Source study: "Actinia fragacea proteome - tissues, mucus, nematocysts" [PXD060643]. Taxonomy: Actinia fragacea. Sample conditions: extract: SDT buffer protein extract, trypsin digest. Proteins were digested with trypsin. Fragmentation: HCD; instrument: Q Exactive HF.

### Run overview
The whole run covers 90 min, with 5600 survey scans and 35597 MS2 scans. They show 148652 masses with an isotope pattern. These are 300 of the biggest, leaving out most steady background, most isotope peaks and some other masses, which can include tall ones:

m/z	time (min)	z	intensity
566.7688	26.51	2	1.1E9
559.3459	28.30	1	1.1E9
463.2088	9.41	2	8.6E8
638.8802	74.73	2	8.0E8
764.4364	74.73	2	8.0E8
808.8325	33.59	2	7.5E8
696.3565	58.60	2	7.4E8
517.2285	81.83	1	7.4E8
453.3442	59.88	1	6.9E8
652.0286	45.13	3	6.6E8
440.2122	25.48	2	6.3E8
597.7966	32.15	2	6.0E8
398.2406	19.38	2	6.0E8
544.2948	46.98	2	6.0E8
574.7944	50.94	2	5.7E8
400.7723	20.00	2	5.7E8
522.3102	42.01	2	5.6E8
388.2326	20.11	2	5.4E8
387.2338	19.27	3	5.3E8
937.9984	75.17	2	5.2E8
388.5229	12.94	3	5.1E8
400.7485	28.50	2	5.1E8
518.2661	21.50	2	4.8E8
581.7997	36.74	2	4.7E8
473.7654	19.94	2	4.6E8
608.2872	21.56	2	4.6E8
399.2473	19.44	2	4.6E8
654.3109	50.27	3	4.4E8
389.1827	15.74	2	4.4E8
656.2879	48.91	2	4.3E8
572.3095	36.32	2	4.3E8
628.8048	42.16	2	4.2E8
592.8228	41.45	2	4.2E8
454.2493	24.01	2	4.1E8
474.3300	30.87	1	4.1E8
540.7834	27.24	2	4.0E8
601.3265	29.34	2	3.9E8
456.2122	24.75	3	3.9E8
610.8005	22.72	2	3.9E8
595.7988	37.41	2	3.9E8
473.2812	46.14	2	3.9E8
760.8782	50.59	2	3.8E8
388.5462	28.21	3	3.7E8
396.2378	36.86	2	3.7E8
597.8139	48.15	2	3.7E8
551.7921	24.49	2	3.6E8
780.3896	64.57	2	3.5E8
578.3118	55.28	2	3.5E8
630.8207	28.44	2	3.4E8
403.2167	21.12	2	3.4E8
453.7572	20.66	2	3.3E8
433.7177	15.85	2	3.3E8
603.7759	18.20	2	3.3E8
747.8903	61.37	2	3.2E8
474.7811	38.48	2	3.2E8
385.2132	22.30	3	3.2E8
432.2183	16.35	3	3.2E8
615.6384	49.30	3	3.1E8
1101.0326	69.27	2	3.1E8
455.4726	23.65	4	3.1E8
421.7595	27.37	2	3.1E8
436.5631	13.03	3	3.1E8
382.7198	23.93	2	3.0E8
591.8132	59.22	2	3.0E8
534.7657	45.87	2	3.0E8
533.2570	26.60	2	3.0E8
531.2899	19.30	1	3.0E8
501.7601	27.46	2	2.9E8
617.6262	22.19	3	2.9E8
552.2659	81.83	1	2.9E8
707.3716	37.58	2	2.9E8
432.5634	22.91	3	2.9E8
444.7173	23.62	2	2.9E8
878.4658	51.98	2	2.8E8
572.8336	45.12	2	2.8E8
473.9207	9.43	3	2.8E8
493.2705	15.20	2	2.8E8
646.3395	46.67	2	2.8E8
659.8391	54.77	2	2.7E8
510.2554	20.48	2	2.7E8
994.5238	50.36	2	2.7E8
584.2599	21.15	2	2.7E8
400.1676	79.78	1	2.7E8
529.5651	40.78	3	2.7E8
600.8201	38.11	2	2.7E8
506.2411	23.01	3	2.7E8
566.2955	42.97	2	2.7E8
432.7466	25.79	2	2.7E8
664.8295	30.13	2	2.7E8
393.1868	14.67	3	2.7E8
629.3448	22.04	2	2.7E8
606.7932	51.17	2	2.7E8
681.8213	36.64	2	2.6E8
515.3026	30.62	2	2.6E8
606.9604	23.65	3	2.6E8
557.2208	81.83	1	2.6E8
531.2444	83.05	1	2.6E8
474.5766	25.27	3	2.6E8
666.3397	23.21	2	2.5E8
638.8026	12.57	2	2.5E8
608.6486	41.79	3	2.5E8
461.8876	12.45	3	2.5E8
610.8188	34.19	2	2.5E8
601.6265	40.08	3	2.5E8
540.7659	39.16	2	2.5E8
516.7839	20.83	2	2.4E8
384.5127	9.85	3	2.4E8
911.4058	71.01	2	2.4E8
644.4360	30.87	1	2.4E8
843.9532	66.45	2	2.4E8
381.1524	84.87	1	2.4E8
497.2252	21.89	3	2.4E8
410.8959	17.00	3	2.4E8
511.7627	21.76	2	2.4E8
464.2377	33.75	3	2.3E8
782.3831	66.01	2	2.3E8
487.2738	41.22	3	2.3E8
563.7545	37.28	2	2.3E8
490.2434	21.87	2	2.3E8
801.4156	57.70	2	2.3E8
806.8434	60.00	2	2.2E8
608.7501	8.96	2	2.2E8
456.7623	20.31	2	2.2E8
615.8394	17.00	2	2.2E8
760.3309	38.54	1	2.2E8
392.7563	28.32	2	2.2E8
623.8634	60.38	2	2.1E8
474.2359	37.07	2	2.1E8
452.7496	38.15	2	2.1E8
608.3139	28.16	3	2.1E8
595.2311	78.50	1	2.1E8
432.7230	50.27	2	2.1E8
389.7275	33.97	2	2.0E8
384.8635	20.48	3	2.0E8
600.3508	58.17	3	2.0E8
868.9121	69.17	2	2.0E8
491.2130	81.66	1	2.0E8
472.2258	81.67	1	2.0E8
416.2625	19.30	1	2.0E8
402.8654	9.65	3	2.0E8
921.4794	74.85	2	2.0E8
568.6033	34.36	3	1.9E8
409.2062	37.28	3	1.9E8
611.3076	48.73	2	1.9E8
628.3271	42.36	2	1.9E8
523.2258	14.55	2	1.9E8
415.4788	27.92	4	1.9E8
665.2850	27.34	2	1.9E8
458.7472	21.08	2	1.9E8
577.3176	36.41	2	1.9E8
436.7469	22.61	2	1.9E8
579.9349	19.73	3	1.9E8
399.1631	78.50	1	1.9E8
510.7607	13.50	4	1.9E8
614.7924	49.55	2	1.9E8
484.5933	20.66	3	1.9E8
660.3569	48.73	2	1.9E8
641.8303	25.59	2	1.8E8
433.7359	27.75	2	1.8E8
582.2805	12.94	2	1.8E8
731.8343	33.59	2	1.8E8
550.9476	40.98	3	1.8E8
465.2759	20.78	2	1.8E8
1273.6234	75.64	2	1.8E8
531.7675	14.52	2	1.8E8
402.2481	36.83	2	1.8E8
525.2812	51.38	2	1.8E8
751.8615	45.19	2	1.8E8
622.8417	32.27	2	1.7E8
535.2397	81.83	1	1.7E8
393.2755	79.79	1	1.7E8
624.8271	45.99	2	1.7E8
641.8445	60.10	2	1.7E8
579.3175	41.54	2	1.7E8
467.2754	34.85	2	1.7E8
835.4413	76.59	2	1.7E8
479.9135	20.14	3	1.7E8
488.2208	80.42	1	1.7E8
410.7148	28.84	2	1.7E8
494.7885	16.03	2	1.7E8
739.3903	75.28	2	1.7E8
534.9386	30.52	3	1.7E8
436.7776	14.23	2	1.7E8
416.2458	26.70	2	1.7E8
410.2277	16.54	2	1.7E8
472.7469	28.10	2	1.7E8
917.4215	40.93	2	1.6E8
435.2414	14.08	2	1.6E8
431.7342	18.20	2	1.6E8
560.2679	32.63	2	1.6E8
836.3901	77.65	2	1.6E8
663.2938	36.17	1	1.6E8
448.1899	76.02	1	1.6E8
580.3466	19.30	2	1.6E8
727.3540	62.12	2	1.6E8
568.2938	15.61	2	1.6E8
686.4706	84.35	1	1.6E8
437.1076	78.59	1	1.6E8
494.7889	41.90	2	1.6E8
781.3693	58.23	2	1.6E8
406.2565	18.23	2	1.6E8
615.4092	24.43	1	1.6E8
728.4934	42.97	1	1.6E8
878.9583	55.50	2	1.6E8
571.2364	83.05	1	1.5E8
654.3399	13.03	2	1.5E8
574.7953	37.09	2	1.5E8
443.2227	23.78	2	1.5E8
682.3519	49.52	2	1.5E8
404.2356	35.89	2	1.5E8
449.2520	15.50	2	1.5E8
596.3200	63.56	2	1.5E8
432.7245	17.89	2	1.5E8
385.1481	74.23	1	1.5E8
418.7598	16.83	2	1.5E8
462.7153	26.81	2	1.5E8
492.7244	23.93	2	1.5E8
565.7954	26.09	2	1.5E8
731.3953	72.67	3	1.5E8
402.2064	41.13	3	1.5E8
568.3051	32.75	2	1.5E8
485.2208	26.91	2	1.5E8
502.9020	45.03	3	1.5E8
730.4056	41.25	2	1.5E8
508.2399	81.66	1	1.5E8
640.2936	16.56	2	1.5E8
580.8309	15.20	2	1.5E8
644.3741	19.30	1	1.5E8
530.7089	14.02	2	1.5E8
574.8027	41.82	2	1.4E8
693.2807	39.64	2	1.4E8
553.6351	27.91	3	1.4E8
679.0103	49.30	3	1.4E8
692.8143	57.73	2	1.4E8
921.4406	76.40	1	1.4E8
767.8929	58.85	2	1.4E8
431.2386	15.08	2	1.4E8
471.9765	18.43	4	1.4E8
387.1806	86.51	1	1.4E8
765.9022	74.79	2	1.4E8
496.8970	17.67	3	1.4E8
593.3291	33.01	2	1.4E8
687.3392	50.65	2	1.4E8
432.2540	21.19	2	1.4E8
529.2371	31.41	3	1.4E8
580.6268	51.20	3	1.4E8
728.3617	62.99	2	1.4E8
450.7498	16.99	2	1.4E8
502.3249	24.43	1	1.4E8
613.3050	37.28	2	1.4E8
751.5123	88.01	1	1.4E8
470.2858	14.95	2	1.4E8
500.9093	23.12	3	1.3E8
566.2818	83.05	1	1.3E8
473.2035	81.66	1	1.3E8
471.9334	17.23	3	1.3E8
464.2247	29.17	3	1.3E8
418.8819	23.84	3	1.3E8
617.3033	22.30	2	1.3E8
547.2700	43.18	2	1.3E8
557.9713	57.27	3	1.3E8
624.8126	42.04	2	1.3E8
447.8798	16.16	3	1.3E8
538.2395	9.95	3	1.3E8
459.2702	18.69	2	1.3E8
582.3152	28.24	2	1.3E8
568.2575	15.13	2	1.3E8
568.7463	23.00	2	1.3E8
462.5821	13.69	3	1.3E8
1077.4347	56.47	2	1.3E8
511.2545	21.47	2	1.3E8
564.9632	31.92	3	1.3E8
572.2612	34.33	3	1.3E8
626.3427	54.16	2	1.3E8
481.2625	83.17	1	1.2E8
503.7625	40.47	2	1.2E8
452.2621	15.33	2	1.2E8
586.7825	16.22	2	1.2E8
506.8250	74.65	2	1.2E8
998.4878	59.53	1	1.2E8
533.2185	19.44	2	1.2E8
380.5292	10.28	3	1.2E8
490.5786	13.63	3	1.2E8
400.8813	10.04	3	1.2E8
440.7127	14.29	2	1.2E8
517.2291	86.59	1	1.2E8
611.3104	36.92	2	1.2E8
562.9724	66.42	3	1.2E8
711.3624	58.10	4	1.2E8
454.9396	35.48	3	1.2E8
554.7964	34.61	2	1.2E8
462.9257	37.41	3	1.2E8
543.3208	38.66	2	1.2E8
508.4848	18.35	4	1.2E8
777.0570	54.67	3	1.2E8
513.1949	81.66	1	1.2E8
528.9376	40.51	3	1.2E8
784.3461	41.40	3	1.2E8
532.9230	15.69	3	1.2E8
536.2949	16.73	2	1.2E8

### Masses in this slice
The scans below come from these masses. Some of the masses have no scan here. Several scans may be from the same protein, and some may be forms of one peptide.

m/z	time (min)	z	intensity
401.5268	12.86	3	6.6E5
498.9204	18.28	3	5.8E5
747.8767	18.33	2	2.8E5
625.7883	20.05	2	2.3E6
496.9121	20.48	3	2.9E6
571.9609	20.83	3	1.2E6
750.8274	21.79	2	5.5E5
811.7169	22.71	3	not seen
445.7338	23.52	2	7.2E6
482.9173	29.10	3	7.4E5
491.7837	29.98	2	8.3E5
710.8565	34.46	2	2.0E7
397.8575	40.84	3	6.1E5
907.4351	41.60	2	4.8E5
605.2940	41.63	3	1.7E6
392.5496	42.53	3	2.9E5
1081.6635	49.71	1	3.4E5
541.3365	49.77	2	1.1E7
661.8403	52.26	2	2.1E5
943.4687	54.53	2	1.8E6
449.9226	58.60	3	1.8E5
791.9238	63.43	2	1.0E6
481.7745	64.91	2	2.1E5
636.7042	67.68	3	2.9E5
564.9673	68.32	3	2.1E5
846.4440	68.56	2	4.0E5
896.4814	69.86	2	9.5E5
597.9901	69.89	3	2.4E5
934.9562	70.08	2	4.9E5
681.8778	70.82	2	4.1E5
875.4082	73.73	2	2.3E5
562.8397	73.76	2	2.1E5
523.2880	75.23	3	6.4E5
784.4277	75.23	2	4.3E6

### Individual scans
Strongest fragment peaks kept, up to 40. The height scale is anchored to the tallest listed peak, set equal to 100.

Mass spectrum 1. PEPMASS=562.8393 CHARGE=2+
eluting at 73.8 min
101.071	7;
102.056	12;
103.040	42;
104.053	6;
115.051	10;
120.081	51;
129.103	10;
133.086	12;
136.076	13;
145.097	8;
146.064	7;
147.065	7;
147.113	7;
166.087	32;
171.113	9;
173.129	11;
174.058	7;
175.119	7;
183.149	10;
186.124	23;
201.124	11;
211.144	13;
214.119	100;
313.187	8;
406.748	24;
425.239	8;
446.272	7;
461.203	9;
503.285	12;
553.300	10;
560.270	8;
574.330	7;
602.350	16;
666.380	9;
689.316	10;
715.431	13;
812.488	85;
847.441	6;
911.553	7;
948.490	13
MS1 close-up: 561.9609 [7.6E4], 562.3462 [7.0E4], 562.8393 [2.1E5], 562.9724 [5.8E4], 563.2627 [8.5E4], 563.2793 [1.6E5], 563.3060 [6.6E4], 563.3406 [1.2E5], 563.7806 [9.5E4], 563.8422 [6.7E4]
Shortlist: {"(carb)-AVVPLVDQLK": "probable"}
From: Protein FAM49B-like (LOC116296881, A0A6P8I001, Actinia tenebrosa)
Fragment annotation:
mz,ion
214.119,b2+
812.488,y7+
406.748,y7++
186.124,a2+
602.350,y5+
715.431,y6+
211.144,int PL
503.285,y4+
129.103,y1-H2O+
183.149,int PL-CO
115.051,b1+
553.300,int PLVDQ
666.380,int PLVDQL
313.187,b3+
425.239,int PLVD
101.071,imm Q
911.553,y8+
147.113,y1+

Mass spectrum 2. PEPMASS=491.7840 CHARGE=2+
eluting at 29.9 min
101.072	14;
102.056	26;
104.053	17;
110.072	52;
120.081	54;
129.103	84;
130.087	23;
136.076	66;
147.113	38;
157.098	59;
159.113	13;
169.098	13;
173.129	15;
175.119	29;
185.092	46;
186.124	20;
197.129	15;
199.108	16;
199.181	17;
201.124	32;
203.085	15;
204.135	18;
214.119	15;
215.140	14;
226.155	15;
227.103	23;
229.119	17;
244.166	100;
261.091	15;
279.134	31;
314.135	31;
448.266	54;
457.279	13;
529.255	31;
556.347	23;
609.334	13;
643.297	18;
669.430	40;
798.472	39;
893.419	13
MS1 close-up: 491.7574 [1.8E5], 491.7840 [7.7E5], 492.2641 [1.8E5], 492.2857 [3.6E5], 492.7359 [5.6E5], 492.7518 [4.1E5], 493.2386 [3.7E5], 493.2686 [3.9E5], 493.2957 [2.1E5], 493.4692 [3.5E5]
Shortlist: {"SPELVNVPK": "secure"}
From: RING-type E3 ubiquitin transferase (LOC116300724, A0A6P8IFH1, Actinia tenebrosa)
Fragment annotation:
mz,ion
244.166,y2+
129.103,y1-H2O+
157.098,a2+
448.266,y8++
185.092,b2+
669.430,y6+
798.472,y7+
147.113,y1+
314.135,b3+
102.056,imm E
130.087,y1-NH3+
556.347,y5+
226.155,y2-H2O+
457.279,y4+

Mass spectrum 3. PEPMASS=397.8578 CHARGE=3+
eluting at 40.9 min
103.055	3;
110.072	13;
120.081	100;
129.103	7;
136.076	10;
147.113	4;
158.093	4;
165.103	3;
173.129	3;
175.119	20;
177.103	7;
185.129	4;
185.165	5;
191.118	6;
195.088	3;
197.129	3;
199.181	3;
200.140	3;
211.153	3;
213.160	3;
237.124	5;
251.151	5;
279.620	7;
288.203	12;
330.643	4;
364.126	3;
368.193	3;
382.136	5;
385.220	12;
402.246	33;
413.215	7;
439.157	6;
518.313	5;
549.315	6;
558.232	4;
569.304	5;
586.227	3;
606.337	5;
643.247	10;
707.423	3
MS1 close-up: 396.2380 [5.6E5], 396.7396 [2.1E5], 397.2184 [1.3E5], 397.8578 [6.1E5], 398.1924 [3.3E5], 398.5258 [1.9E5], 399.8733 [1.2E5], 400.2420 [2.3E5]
Shortlist: {"DEHGFGFNIR": "secure"}
From: Disks large homolog 1-like (LOC116299640, A0A6P8I6L3, Actinia tenebrosa)
Fragment annotation:
mz,ion
120.081,imm F
402.246,y3+
175.119,y1+
110.072,imm H
288.203,y2+
385.220,y3-NH3+
643.247,b6+
439.157,b4+
549.315,y4+
606.337,y5+
382.136,b3+
158.093,y1-NH3+
558.232,a5+
195.088,int HG
586.227,b5+
364.126,b3-H2O+

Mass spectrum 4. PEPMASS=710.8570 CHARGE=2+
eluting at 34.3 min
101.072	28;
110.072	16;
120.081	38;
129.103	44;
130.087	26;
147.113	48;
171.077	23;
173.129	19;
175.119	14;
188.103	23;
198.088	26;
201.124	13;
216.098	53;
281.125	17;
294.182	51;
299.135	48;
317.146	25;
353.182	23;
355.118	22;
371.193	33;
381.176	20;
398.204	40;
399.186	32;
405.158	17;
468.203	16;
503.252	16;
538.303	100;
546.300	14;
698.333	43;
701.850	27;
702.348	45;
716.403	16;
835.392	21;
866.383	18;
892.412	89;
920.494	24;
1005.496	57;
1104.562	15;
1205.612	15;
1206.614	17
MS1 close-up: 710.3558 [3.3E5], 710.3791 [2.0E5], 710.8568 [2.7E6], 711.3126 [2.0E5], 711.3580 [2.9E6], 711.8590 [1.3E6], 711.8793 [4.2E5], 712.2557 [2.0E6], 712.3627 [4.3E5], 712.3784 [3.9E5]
Shortlist: {"QSTVIGHC(cam)PFFK": "favoured"}
Fragment annotation:
mz,ion
538.303,y4+
892.412,y7+
1005.496,y8+
216.098,b2+
294.182,y2+
147.113,y1+
299.135,b3-H2O+
702.348,prec-NH3++
129.103,y1-H2O+
698.333,y5+
398.204,b4-H2O+
120.081,imm F
399.186,b4-NH3+
101.072,a1+
701.850,prec-H2O++
198.088,b2-H2O+
130.087,y1-NH3+
317.146,b3+
188.103,a2+
355.118,int GHC(cam)
835.392,y6+
173.129,int TV-CO
866.383,b8-NH3+
405.158,int C(cam)PF
1206.614,y10+ iso1
468.203,int IGHC(cam)
503.252,y8++
110.072,imm H
1205.612,y10+
1104.562,y9+
201.124,int TV

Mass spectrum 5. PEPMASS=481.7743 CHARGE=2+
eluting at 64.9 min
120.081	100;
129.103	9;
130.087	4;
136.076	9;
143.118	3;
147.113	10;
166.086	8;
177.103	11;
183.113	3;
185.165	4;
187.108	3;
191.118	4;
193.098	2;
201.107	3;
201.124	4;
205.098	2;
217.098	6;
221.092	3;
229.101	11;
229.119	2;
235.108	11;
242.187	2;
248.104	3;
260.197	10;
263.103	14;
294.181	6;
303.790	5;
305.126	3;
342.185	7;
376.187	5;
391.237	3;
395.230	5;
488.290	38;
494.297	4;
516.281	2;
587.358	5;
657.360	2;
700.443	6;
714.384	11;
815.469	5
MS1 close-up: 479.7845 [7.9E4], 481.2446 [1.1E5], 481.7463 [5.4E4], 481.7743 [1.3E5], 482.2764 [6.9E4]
Shortlist: {"FDLVPMLK": "secure"}
From: BLOC-1-related complex subunit 5 (LOC116289921, A0A6P8HJ66, Actinia tenebrosa)
Fragment annotation:
mz,ion
120.081,imm F
488.290,y4+
263.103,b2+
229.101,int PM
235.108,a2+
147.113,y1+
260.197,y2+
129.103,y1-H2O+
342.185,int PML
294.181,y5++
700.443,y6+
587.358,y5+
815.469,y7+
376.187,b3+
130.087,y1-NH3+
201.124,int DL-CO
201.107,int PM-CO
391.237,y3+
242.187,y2-H2O+
229.119,int DL

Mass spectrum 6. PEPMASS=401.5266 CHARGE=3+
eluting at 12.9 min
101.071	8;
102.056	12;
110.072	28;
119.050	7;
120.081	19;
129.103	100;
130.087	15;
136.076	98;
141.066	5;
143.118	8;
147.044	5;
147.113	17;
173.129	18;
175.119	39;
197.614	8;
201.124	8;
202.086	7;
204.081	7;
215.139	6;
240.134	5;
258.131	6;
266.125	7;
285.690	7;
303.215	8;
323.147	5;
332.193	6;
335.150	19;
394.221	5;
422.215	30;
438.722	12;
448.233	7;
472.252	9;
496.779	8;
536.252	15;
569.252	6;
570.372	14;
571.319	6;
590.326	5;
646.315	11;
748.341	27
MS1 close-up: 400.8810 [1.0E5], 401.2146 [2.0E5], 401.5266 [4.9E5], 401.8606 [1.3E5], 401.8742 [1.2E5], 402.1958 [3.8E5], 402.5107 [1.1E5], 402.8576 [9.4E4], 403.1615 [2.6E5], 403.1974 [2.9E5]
Shortlist: {"YYKGENIC(cam)R": "secure"}
From: Cell wall protein PRY3-like isoform X1 (LOC116287116, A0A6P8HAT5, Actinia tenebrosa)
Fragment annotation:
mz,ion
136.076,imm Y
175.119,y1+
748.341,y6+
335.150,y2+
102.056,imm E
438.722,y7++
448.233,y3+

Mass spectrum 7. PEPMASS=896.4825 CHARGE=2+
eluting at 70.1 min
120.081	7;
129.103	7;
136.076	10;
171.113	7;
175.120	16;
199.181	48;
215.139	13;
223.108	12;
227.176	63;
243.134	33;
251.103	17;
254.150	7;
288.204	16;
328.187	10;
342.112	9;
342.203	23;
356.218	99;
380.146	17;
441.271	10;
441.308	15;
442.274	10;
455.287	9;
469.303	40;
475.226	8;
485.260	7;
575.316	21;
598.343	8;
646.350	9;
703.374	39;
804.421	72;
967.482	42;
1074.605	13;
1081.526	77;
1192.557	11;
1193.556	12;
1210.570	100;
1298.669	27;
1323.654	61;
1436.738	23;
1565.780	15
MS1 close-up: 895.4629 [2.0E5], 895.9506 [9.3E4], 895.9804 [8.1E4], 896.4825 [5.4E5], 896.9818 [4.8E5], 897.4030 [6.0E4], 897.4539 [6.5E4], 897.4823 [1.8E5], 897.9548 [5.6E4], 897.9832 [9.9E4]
Shortlist: {"ILELLENYTGASAEIR": "secure"}
From: Protein FAM49B-like (LOC116296881, A0A6P8I001, Actinia tenebrosa)
Fragment annotation:
mz,ion
1210.570,y11+
356.218,b3+
1081.526,y10+
804.421,y8+
227.176,b2+
1323.654,y12+
199.181,a2+
967.482,y9+
469.303,b4+
703.374,y7+
243.134,int LE
1436.738,y13+
575.316,y5+
175.120,y1+
288.204,y2+
1565.780,y14+
441.308,a4+
215.139,int LE-CO
1193.556,y11-H2O+ iso1
1192.557,y11-H2O+
136.076,imm Y
646.350,y6+
485.260,int ELLE

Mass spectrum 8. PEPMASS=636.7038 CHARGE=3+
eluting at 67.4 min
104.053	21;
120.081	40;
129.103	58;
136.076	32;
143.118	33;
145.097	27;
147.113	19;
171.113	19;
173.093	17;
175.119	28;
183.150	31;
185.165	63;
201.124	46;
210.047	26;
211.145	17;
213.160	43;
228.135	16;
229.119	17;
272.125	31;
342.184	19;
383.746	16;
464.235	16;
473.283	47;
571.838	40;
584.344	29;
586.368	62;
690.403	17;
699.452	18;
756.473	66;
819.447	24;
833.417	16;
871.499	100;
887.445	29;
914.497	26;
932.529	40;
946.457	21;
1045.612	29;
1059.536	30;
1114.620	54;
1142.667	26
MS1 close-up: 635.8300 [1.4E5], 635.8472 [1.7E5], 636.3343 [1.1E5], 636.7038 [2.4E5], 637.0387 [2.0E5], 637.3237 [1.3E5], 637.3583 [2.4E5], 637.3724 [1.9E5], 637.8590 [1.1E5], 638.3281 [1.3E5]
Shortlist: {"VLKDQPIGSVDGLLNALR": "secure"}
From: Protein FAM49B-like (LOC116296881, A0A6P8I001, Actinia tenebrosa)
Fragment annotation:
mz,ion
871.499,y8+
756.473,y7+
185.165,a2+
586.368,y5+
1114.620,y11+
473.283,y4+
213.160,b2+
272.125,int VDG
584.344,b5+
175.119,y1+
699.452,y6+

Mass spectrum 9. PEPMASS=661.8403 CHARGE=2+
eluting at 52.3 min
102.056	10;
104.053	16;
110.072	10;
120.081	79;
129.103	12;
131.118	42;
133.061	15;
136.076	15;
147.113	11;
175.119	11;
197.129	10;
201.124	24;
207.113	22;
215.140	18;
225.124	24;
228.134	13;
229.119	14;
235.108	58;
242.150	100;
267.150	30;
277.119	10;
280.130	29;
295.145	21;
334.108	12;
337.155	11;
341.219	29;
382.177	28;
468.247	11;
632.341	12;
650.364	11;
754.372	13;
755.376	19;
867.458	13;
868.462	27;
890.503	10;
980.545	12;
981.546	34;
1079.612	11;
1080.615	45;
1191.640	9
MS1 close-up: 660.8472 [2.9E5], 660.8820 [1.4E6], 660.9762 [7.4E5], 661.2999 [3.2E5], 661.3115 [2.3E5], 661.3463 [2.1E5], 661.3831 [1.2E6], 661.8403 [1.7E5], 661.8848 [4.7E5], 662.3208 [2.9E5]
Shortlist: {"MSDVAVTMLVEK": "uncertain"}
From: Disks large homolog 1-like (LOC116299640, A0A6P8I6L3, Actinia tenebrosa), if the peptide is right
Fragment annotation:
mz,ion
104.053,imm M
129.103,y1-H2O+
334.108,b3+
147.113,y1+
890.503,y8+
102.056,imm E
1191.640,y11+

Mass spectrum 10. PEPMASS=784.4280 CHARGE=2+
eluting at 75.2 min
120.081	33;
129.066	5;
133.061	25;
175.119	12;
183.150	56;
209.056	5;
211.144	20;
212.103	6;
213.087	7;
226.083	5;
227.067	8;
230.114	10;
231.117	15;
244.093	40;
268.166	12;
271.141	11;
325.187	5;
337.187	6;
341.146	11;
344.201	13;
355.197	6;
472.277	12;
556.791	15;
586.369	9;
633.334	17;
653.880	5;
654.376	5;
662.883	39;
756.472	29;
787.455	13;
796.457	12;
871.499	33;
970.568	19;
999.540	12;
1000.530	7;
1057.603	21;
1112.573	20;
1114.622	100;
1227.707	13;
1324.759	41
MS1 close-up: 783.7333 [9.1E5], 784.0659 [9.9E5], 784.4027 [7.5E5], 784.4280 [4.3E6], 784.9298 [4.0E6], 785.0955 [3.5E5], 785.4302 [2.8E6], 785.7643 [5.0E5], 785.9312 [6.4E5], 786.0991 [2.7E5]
Against scan 8, this peptide measures about 340.25 Da lighter. Shared peaks include scan 8's y1+, y5+, y7+, y8+ and y11+. Moved by the same mass: that scan's b5+ to 244.093 (b2+ here).
Shortlist: {"DQPIGSVDGLLNALR": "secure"}
From: Protein FAM49B-like (LOC116296881, A0A6P8I001, Actinia tenebrosa)
Fragment annotation:
mz,ion
1114.622,y11+
183.150,int PI-CO
1324.759,y13+
244.093,b2+
662.883,y13++
871.499,y8+
756.472,y7+
1057.603,y10+
211.144,int PI
970.568,y9+
1227.707,y12+
175.119,y1+
268.166,int PIG
341.146,b3+
586.369,y5+
227.067,b2-NH3+
355.197,int PIGS
654.376,y13-NH3++
653.880,y13-H2O++
226.083,b2-H2O+

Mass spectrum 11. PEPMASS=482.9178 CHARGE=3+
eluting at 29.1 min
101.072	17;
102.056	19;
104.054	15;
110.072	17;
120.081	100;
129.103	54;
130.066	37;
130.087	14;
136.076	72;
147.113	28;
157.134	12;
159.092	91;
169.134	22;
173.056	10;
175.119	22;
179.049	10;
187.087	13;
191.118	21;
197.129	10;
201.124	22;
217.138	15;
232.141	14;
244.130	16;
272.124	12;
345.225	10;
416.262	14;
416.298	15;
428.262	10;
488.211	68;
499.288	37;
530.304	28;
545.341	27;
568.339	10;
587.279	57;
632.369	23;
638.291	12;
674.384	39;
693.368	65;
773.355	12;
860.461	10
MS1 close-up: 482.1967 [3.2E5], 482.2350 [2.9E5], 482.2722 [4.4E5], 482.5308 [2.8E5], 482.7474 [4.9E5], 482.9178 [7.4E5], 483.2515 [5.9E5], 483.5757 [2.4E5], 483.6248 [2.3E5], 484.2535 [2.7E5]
Shortlist: {"TRDDVWEELRK": "secure"}
From: Disks large homolog 1-like (LOC116299640, A0A6P8I6L3, Actinia tenebrosa)
Fragment annotation:
mz,ion
159.092,imm W
488.211,b4+
587.279,b5+
129.103,y1-H2O+
674.384,y5+
147.113,y1+
545.341,y4+
102.056,imm E
416.298,y3+
130.087,y1-NH3+
773.355,b6+
860.461,y6+

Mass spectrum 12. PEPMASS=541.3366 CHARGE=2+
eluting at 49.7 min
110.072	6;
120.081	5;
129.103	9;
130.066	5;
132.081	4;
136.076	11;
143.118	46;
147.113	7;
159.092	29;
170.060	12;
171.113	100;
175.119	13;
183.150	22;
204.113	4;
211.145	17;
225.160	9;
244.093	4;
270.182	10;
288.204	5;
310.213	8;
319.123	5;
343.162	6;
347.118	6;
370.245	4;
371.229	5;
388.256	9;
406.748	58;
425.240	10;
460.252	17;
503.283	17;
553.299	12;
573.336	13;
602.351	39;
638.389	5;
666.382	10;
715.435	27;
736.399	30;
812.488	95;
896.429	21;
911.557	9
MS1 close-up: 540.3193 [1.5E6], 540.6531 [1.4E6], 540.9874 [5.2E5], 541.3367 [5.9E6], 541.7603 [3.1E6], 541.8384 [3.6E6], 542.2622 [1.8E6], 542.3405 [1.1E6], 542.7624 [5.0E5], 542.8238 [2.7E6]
Relative to scan 1, the neutral mass is about 43.01 Da lighter. Recurring here: that scan's y1+, y4+, y5+, y6+, y7+, y7++ and y8+. Moved by the same mass: that scan's b2+ to 171.113, b3+ to 270.182.
Shortlist: {"AVVPLVDQLK": "secure"}
From: Protein FAM49B-like (LOC116296881, A0A6P8I001, Actinia tenebrosa)
Fragment annotation:
mz,ion
171.113,b2+
812.488,y7+
406.748,y7++
143.118,a2+
602.351,y5+
715.435,y6+
183.150,int PL-CO
503.283,y4+
211.145,int PL
553.299,int PLVDQ
270.182,b3+
425.240,int PLVD
666.382,int PLVDQL
911.557,y8+
129.103,y1-H2O+
388.256,y3+
310.213,int VPL
147.113,y1+
343.162,int VDQ
371.229,y3-NH3+
370.245,y3-H2O+
244.093,int DQ
Further peaks fit a co-eluting peptide: WC(cam)YLGLDR, 2+, precursor 541.76. Ions: y1+ 175.119, b2+ 347.118, y4+ 460.252, y5+ 573.336, y6+ 736.399, y7+ 896.429

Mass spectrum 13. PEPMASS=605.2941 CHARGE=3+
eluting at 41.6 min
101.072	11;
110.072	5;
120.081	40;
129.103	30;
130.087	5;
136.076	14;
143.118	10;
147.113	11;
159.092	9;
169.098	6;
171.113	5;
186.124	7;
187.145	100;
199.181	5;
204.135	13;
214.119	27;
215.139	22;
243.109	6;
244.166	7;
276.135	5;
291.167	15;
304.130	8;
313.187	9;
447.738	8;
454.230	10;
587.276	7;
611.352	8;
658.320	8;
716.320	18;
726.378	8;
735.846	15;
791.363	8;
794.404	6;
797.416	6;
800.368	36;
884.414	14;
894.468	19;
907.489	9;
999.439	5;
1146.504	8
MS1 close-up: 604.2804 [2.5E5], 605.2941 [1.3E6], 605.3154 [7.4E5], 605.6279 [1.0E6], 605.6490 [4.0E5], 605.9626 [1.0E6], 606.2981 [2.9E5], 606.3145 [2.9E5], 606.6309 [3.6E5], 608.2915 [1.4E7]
Shortlist: {"TLESIRDDPEGFYSGK": "secure"}
From: Glutathione hydrolase 1 proenzyme-like (LOC116287880, A0A6P8H4U7, Actinia tenebrosa)
Fragment annotation:
mz,ion
187.145,a2+
120.081,imm F
800.368,y14++
129.103,y1-H2O+
215.139,b2+
291.167,y3+
735.846,y13++
884.414,y8+
136.076,imm Y
204.135,y2+
147.113,y1+
454.230,y4+
658.320,y6+
791.363,y14-H2O++
186.124,y2-H2O+
797.416,b7-H2O+
130.087,y1-NH3+
999.439,y9+

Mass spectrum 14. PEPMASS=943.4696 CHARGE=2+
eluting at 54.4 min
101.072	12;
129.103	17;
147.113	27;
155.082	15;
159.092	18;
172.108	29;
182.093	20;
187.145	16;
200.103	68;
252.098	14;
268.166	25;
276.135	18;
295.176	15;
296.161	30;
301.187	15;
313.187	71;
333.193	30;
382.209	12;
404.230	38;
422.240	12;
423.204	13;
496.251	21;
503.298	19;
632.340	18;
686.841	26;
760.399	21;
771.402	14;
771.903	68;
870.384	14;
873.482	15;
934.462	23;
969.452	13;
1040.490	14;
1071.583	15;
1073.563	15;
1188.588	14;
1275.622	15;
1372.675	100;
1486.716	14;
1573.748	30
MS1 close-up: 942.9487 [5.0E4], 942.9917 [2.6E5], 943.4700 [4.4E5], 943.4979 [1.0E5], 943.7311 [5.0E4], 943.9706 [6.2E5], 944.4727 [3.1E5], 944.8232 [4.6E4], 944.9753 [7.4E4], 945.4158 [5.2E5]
Shortlist: {"QAISNPSDEALQEVAWK": "secure"}
From: Protein FAM49B-like (LOC116296881, A0A6P8I001, Actinia tenebrosa)
Fragment annotation:
mz,ion
1372.675,y12+
313.187,b3+
200.103,b2+
404.230,y3+
333.193,y2+
296.161,b3-NH3+
1573.748,y14+
172.108,a2+
147.113,y1+
686.841,y12++
934.462,prec-H2O++
760.399,y6+
496.251,b5-H2O+
182.093,b2-H2O+
503.298,y4+
159.092,imm W
632.340,y5+
129.103,y1-H2O+
873.482,y7+
295.176,b3-H2O+
1073.563,y9+
1275.622,y11+
1486.716,y13+
1188.588,y10+
382.209,b4-H2O+
101.072,a1+

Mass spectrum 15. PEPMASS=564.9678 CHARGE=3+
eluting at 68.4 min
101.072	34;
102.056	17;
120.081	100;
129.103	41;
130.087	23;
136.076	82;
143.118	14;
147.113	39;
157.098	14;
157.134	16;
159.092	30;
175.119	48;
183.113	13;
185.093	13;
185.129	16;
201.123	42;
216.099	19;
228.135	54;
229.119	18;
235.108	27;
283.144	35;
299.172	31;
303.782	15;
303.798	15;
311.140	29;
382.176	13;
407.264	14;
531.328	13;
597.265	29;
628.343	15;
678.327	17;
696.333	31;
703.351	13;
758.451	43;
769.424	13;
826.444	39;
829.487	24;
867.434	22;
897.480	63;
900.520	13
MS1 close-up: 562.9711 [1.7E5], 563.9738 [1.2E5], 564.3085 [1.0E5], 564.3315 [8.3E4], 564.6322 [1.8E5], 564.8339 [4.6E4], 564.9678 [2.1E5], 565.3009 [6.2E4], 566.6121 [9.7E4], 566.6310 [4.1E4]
Shortlist: {"FYASQVVAGTNFFIK selected as M+1": "secure"}
From: Cystatin-B-like (LOC116289937, A0A6P8HAV4, Actinia tenebrosa)
Fragment annotation:
mz,ion
120.081,imm F
136.076,imm Y
897.480,y8+
228.135,int QV
129.103,y1-H2O+
826.444,y7+
147.113,y1+
283.144,a2+
101.072,imm Q
696.333,b6+
311.140,b2+
597.265,b5+
235.108,int YA
130.087,y1-NH3+
216.099,int SQ
678.327,b6-H2O+
407.264,y3+
382.176,b3+
769.424,y6+

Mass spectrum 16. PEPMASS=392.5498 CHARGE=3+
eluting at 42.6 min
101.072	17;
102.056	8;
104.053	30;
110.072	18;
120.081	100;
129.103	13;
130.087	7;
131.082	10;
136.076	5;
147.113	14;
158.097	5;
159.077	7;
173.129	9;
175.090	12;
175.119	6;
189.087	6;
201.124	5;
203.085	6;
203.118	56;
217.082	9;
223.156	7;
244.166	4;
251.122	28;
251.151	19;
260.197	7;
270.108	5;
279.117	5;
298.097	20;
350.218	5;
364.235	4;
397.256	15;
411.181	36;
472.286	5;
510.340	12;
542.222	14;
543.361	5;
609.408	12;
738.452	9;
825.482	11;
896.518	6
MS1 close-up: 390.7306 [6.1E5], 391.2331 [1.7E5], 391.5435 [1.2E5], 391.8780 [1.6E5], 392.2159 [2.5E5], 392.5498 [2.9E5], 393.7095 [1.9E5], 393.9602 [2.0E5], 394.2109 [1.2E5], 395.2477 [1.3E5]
Shortlist: {"FMASEVLHLK selected as M+1": "secure"}
From: UDP-N-acetylglucosamine diphosphorylase (LOC116307866, A0A6P8J369, Actinia tenebrosa)
Fragment annotation:
mz,ion
120.081,imm F
104.053,imm M
251.122,a2+
251.151,int LH
110.072,imm H
397.256,y3+
147.113,y1+
129.103,y1-H2O+
609.408,y5+
510.340,y4+
175.090,int MA-CO
825.482,y7+
131.082,int AS-CO
738.452,y6+
217.082,int SE
102.056,imm E
260.197,y2+
223.156,int LH-CO
130.087,y1-NH3+
159.077,int AS
896.518,y8+
203.085,int MA
189.087,int SE-CO
279.117,b2+
350.218,int VLH
364.235,int LHL

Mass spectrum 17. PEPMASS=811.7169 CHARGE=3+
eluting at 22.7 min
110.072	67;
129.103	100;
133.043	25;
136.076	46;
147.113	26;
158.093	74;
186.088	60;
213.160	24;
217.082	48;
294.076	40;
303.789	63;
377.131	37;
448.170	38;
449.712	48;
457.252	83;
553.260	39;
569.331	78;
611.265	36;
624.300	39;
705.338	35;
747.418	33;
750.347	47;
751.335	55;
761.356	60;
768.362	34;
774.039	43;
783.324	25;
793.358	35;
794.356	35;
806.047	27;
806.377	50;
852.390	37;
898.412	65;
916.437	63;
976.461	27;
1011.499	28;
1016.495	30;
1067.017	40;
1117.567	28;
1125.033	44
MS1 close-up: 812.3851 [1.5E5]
Shortlist: {"NADTSIKDGQGYTAIHHAAYGDK": "probable"}
From: RING-type E3 ubiquitin transferase (LOC116300724, A0A6P8IFH1, Actinia tenebrosa)
Fragment annotation:
mz,ion
129.103,y1-H2O+
158.093,a2+
110.072,imm H
898.412,y8+
916.437,y17++
761.356,y7+
186.088,b2+
806.377,prec-NH3+++ iso1
217.082,int DT
449.712,y8++
136.076,imm Y
1067.017,y20++
553.260,y5+
624.300,y6+
852.390,y16++
768.362,b15++
1016.495,y19++
1011.499,y9+
806.047,prec-NH3+++
976.461,b19++
147.113,y1+

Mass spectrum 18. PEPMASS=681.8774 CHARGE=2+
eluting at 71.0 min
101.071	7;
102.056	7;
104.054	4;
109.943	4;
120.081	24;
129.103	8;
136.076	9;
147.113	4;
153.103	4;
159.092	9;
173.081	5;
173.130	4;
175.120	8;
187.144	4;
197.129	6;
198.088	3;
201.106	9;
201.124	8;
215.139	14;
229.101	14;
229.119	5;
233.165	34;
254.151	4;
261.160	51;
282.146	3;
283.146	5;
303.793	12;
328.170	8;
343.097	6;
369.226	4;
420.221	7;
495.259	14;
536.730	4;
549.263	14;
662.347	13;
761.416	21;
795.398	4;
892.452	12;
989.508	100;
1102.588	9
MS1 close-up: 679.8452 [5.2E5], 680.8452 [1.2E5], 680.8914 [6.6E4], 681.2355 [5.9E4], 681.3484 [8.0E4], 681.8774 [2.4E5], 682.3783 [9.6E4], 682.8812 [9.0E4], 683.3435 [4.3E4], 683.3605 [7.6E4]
Shortlist: {"FLIPMVIESTGR": "secure"}
From: ATP-dependent Clp protease proteolytic subunit (LOC116299138, A0A6P8I8R2, Actinia tenebrosa)
Fragment annotation:
mz,ion
989.508,y9+
261.160,b2+
233.165,a2+
120.081,imm F
761.416,y7+
495.259,y9++
229.101,int PM
549.263,y5+
662.347,y6+
892.452,y8+
201.106,int PM-CO
1102.588,y10+
328.170,int PMV
175.120,y1+
420.221,y4+
102.056,imm E
104.054,imm M

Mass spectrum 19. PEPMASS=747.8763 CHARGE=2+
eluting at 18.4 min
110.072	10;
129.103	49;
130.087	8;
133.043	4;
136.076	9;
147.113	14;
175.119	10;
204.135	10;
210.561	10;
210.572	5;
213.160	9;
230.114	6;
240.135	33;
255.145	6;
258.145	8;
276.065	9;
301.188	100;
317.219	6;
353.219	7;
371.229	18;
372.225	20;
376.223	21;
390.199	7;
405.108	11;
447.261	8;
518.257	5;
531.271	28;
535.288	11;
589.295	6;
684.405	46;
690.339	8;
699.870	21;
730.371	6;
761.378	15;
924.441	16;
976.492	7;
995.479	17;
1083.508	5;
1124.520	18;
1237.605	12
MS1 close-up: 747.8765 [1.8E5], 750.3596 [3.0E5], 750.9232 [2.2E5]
Shortlist: {"EKIEAYATAQGEGK": "secure"}
From: Calcium homeostasis modulator protein 5-like (LOC116301462, A0A6P8II93, Actinia tenebrosa)
Fragment annotation:
mz,ion
129.103,y1-H2O+
240.135,b2-H2O+
1124.520,y11+
371.229,b3+
995.479,y10+
924.441,y9+
761.378,y8+
147.113,y1+
1237.605,y12+
204.135,y2+
136.076,imm Y
130.087,y1-NH3+
690.339,y7+
258.145,b2+
390.199,y4+
353.219,b3-H2O+
589.295,y6+
518.257,y5+

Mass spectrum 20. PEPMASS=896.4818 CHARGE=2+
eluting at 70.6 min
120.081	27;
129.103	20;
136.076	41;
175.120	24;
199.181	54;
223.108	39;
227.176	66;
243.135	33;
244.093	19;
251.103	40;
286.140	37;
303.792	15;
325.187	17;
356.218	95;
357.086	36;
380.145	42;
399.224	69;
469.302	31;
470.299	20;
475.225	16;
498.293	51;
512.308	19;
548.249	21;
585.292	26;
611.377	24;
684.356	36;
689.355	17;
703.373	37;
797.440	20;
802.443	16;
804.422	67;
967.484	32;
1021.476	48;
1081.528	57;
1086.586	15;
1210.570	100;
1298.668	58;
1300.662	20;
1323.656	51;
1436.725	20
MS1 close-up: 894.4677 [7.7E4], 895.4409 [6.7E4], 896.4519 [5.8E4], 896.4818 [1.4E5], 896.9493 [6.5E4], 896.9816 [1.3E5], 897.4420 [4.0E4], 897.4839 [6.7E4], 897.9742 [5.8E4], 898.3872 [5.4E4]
Same precursor as scan 7. The peaks in common include that scan's b4+, y1+, y7+, y8+, y9+, y10+, y11+ and y12+.
Shortlist: {"ILELLENYTGASAEIR": "secure"}
From: Protein FAM49B-like (LOC116296881, A0A6P8I001, Actinia tenebrosa)
Fragment annotation:
mz,ion
1210.570,y11+
356.218,b3+
804.422,y8+
227.176,b2+
1081.528,y10+
199.181,a2+
1323.656,y12+
136.076,imm Y
703.373,y7+
243.135,int LE
967.484,y9+
469.302,b4+
175.120,y1+
244.093,int EN

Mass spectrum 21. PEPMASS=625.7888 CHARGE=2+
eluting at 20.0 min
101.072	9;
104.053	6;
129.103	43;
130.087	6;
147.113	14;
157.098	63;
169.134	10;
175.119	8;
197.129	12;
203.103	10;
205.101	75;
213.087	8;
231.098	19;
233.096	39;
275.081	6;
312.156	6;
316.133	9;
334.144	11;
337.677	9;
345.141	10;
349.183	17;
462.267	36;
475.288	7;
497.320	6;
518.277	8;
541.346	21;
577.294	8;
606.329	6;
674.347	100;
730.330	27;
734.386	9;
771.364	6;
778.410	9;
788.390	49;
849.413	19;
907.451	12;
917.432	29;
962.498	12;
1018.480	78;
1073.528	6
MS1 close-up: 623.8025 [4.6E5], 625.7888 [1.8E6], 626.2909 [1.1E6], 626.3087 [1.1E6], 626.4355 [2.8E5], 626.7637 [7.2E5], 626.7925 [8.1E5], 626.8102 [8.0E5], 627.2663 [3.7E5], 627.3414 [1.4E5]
Shortlist: {"TMTENPDISSR": "secure"}
From: Protein FAM49B-like (LOC116296881, A0A6P8I001, Actinia tenebrosa)
Fragment annotation:
mz,ion
674.347,y6+
1018.480,y9+
205.101,a2+
788.390,y7+
233.096,b2+
462.267,y4+
917.432,y8+
231.098,int TE
349.183,y3+
334.144,b3+
345.141,int TEN
203.103,int TE-CO
337.677,y6++
316.133,b3-H2O+
213.087,int PD
175.119,y1+
577.294,y5+
771.364,y7-NH3+
104.053,imm M

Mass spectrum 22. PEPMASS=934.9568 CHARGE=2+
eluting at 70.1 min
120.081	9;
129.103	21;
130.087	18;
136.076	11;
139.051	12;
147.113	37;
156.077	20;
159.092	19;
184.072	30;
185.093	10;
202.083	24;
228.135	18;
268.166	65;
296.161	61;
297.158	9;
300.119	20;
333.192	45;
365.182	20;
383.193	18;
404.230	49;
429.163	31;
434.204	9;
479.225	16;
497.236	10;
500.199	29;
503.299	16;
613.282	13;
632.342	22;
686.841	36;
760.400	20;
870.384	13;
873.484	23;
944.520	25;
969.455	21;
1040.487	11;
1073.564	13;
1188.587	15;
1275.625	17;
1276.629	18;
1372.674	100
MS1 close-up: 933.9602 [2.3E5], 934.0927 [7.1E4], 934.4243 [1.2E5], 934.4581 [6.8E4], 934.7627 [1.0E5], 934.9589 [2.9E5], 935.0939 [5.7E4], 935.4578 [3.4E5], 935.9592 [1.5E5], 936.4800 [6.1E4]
Against scan 14, this peptide measures about 17.03 Da lighter. Shared peaks include that scan's y5+, y6+, y7+, y9+, y10+, y11+, y12+ and y12++. Moved by the same mass: that scan's b3+ to 296.161.
Shortlist: {"(pyro)-QAISNPSDEALQEVAWK": "secure"}
From: Protein FAM49B-like (LOC116296881, A0A6P8I001, Actinia tenebrosa)
Fragment annotation:
mz,ion
1372.674,y12+
268.166,a3+
296.161,b3+
404.230,y3+
333.192,y2+
147.113,y1+
686.841,y12++
429.163,int PSDE
184.072,int SN-H2O
500.199,int PSDEA
944.520,y8+
202.083,int SN
873.484,y7+
632.342,y5+
129.103,y1-H2O+
760.400,y6+
365.182,b4-H2O+
300.119,int PSD
159.092,imm W
1276.629,y11+ iso1
383.193,b4+
130.087,y1-NH3+
1275.625,y11+
503.299,y4+
479.225,b5-H2O+
1188.587,y10+
613.282,int PSDEAL
1073.564,y9+
185.093,int PS
497.236,b5+

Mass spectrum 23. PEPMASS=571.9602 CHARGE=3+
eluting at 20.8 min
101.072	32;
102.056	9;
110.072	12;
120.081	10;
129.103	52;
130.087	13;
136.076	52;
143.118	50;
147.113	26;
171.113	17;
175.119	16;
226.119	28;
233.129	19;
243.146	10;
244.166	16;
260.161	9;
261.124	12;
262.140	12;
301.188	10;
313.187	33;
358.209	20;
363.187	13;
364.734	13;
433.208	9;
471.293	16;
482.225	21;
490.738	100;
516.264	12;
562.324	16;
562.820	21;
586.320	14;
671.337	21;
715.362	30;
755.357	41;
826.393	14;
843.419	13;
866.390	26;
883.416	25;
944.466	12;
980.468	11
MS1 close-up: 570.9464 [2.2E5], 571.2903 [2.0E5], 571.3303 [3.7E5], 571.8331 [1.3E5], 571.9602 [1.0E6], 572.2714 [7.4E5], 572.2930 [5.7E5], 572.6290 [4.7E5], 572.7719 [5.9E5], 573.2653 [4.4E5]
Shortlist: {"AVNKEEVTQEDLGGPK": "secure"}
From: Propionyl-CoA carboxylase beta chain, mitochondrial (LOC116286817, A0A6P8H929, Actinia tenebrosa)
Fragment annotation:
mz,ion
129.103,y1-H2O+
143.118,a2+
101.072,imm Q
715.362,y7+
147.113,y1+
671.337,b6+
358.209,y4+
171.113,b2+
244.166,y2+
471.293,y5+
586.320,y6+
826.393,y8-NH3+
843.419,y8+
130.087,y1-NH3+
944.466,y9+
301.188,y3+
102.056,imm E
Further peaks fit a co-eluting peptide: YPQGSTFTDK, 2+, precursor 572.27. Ions: b2+ 261.124, y2+ 262.140, y3+ 363.187, y7+ 755.357, y8+ 883.416, y9+ 980.468

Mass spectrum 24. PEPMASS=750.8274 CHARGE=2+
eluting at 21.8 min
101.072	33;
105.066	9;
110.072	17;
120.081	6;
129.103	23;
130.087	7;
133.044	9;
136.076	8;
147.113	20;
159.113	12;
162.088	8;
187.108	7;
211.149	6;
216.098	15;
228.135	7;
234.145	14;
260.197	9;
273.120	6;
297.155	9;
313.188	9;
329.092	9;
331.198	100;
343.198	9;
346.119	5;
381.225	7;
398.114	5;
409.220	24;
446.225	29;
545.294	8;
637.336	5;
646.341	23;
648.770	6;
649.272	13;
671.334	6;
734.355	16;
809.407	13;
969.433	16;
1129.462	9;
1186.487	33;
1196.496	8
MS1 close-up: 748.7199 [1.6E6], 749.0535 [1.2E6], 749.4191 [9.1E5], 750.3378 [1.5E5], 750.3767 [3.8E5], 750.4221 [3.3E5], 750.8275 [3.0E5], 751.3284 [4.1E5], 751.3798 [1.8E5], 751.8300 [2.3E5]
Shortlist: {"VSQGC(cam)C(cam)YTVDPSK": "secure"}
From: Calcium homeostasis modulator protein 5-like (LOC116301462, A0A6P8II93, Actinia tenebrosa)
Fragment annotation:
mz,ion
331.198,y3+
101.072,imm Q
1186.487,y10+
446.225,y4+
646.341,y6+
129.103,y1-H2O+
147.113,y1+
969.433,y8+
216.098,int SQ
234.145,y2+
809.407,y7+
159.113,a2+
133.044,imm C(cam)
1129.462,y9+
313.188,y3-H2O+
297.155,b3-H2O+
545.294,y5+
136.076,imm Y
187.108,b2+
130.087,y1-NH3+
648.770,y11-H2O++
273.120,int SQG
346.119,int QGC(cam)

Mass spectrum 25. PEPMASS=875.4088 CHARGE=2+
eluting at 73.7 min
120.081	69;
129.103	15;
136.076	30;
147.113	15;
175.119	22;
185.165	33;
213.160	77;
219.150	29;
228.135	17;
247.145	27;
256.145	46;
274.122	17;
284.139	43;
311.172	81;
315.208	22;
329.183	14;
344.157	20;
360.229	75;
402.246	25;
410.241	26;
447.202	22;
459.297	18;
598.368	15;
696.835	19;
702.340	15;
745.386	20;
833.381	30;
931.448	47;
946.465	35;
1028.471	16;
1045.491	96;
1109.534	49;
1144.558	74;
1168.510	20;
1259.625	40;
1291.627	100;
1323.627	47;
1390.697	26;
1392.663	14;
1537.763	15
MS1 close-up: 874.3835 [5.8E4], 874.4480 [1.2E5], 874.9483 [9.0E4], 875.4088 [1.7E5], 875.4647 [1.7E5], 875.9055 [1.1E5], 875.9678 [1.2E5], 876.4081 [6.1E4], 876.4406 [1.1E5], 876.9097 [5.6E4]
Shortlist: {"C(pyrocam)TIPWYIMTSEHTK": "uncertain"}
From: UDP-N-acetylglucosamine diphosphorylase (LOC116307866, A0A6P8J369, Actinia tenebrosa), if the peptide is right
Fragment annotation:
mz,ion
1109.534,y9+
946.465,y8+
136.076,imm Y
833.381,y7+
696.835,y11++
129.103,y1-H2O+
147.113,y1+
702.340,y6+
1392.663,y11+

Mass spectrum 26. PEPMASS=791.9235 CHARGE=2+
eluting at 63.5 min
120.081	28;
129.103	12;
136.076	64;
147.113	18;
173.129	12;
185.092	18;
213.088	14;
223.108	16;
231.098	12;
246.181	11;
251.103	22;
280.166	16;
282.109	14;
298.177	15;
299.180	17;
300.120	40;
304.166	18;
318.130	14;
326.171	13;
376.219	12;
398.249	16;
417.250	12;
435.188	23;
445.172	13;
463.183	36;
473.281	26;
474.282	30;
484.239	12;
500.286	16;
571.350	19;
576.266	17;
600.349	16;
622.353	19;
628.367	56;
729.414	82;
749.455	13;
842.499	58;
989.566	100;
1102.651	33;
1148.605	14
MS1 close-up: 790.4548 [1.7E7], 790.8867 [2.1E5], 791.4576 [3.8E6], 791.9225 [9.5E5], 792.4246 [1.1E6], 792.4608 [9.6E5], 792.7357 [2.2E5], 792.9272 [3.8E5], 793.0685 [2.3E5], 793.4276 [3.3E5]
Shortlist: unknown

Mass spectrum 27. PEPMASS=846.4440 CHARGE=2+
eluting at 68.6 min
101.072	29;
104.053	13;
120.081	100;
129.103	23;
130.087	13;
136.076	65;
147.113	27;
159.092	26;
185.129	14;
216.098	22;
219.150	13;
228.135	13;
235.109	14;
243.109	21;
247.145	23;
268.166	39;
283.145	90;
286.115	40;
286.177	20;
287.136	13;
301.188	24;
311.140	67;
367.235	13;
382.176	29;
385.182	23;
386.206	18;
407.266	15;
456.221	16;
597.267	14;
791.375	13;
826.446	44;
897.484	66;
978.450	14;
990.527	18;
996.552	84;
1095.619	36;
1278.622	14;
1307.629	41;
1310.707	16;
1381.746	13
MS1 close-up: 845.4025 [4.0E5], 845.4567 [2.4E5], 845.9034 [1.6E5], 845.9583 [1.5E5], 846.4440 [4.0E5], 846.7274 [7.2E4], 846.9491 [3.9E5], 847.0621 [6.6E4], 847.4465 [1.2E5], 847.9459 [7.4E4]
Shortlist: {"FYASQVVAGTNFFIK": "secure"}
From: Cystatin-B-like (LOC116289937, A0A6P8HAV4, Actinia tenebrosa)
Fragment annotation:
mz,ion
120.081,imm F
283.145,a2+
996.552,y9+
311.140,b2+
897.484,y8+
136.076,imm Y
826.446,y7+
1095.619,y10+
382.176,b3+
101.072,imm Q
147.113,y1+
129.103,y1-H2O+
216.098,int SQ
386.206,int ASQV
1310.707,y12+
407.266,y3+
235.109,int YA
597.267,b5+
130.087,y1-NH3+
1381.746,y13+
287.136,int ASQ
228.135,int QV

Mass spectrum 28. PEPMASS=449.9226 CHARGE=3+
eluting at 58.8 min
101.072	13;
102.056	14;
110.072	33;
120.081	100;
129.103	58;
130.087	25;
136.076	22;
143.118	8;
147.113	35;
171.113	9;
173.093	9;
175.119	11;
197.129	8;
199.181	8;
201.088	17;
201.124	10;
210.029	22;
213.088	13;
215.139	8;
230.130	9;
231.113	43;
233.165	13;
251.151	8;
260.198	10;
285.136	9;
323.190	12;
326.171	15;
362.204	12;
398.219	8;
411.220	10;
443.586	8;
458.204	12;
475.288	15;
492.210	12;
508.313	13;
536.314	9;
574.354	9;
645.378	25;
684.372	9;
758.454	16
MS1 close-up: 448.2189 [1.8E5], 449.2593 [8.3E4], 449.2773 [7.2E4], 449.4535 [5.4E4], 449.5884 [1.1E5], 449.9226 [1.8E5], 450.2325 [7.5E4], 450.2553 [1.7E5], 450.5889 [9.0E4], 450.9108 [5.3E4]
Shortlist: {"QFAEILHFTLK selected as M+1": "secure"}
From: Protein FAM49B-like (LOC116296881, A0A6P8I001, Actinia tenebrosa)
Fragment annotation:
mz,ion
120.081,imm F
129.103,y1-H2O+
147.113,y1+
110.072,imm H
645.378,y5+
130.087,y1-NH3+
201.088,int AE
758.454,y6+
102.056,imm E
508.313,y4+
101.072,a1+
458.204,b4-H2O+
323.190,y5++
411.220,b7-H2O++
260.198,y2+
684.372,b6-H2O+
536.314,y9++
173.093,int AE-CO
285.136,int HF
251.151,int LH
197.129,int TL-H2O
398.219,int LHF
215.139,int TL
443.586,prec-H2O+++

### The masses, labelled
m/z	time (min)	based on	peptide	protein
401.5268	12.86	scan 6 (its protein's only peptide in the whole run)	YYKGENIC(cam)R	Cell wall protein PRY3-like isoform X1 (A0A6P8HAT5) (rests on one peptide)
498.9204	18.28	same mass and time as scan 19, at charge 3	EKIEAYATAQGEGK	Calcium homeostasis modulator protein 5-like (A0A6P8II93)
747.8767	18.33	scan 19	EKIEAYATAQGEGK	Calcium homeostasis modulator protein 5-like (A0A6P8II93)
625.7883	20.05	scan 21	TMTENPDISSR	Protein FAM49B-like (A0A6P8I001)
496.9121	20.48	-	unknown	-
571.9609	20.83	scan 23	AVNKEEVTQEDLGGPK	Propionyl-CoA carboxylase beta chain, mitochondrial (A0A6P8H929)
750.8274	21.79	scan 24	VSQGC(cam)C(cam)YTVDPSK	Calcium homeostasis modulator protein 5-like (A0A6P8II93)
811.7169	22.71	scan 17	NADTSIKDGQGYTAIHHAAYGDK	RING-type E3 ubiquitin transferase (A0A6P8IFH1)
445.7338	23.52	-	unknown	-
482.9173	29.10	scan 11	TRDDVWEELRK	Disks large homolog 1-like (A0A6P8I6L3)
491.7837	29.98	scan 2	SPELVNVPK	RING-type E3 ubiquitin transferase (A0A6P8IFH1)
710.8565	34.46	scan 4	QSTVIGHC(cam)PFFK (uncertain)	-
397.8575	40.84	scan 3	DEHGFGFNIR	Disks large homolog 1-like (A0A6P8I6L3)
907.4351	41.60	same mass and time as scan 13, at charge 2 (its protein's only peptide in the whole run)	TLESIRDDPEGFYSGK	Glutathione hydrolase 1 proenzyme-like (A0A6P8H4U7) (rests on one peptide)
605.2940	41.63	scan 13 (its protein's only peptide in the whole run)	TLESIRDDPEGFYSGK	Glutathione hydrolase 1 proenzyme-like (A0A6P8H4U7) (rests on one peptide)
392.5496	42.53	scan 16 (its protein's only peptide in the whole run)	FMASEVLHLK selected as M+1	UDP-N-acetylglucosamine diphosphorylase (A0A6P8J369) (rests on one peptide)
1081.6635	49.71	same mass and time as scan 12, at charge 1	AVVPLVDQLK	Protein FAM49B-like (A0A6P8I001)
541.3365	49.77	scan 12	AVVPLVDQLK	Protein FAM49B-like (A0A6P8I001)
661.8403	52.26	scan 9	MSDVAVTMLVEK (uncertain)	Disks large homolog 1-like (A0A6P8I6L3), if the peptide is right
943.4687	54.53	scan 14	QAISNPSDEALQEVAWK	Protein FAM49B-like (A0A6P8I001)
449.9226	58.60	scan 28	QFAEILHFTLK selected as M+1	Protein FAM49B-like (A0A6P8I001)
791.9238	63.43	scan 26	unknown	-
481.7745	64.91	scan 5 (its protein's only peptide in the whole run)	FDLVPMLK	BLOC-1-related complex subunit 5 (A0A6P8HJ66) (rests on one peptide)
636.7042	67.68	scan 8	VLKDQPIGSVDGLLNALR	Protein FAM49B-like (A0A6P8I001)
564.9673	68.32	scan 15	FYASQVVAGTNFFIK selected as M+1	Cystatin-B-like (A0A6P8HAV4)
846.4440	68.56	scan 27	FYASQVVAGTNFFIK	Cystatin-B-like (A0A6P8HAV4)
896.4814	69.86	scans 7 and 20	ILELLENYTGASAEIR	Protein FAM49B-like (A0A6P8I001)
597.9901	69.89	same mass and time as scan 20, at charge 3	ILELLENYTGASAEIR	Protein FAM49B-like (A0A6P8I001)
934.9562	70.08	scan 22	(pyro)-QAISNPSDEALQEVAWK	Protein FAM49B-like (A0A6P8I001)
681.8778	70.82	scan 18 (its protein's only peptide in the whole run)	FLIPMVIESTGR	ATP-dependent Clp protease proteolytic subunit (A0A6P8I8R2) (rests on one peptide)
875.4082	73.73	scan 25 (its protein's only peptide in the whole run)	C(pyrocam)TIPWYIMTSEHTK (only a guess)	UDP-N-acetylglucosamine diphosphorylase (A0A6P8J369), if the peptide is right (rests on one peptide)
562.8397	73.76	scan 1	(carb)-AVVPLVDQLK	Protein FAM49B-like (A0A6P8I001)
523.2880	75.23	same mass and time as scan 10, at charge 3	DQPIGSVDGLLNALR	Protein FAM49B-like (A0A6P8I001)
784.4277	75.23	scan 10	DQPIGSVDGLLNALR	Protein FAM49B-like (A0A6P8I001)

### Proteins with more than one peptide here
- Scans 1, 7, 8, 10, 12, 14, 20, 21, 22 and 28: 7 peptides of Protein FAM49B-like (LOC116296881, A0A6P8I001, Actinia tenebrosa). These scans cover residues 50-92, 132-142, 233-243 and 287-304 of its 324 residues.
- Scans 2 and 17: 2 peptides of RING-type E3 ubiquitin transferase (LOC116300724, A0A6P8IFH1, Actinia tenebrosa). These scans cover residues 629-637 and 1525-1547 of its 1995 residues.
- Scans 3 and 11: 2 peptides of Disks large homolog 1-like (LOC116299640, A0A6P8I6L3, Actinia tenebrosa). These scans cover residues 23-33 and 49-58 of its 206 residues. Scan 9 may belong here too.
- Scans 19 and 24: 2 peptides of Calcium homeostasis modulator protein 5-like (LOC116301462, A0A6P8II93, Actinia tenebrosa). These scans cover residues 81-93 and 224-237 of its 367 residues.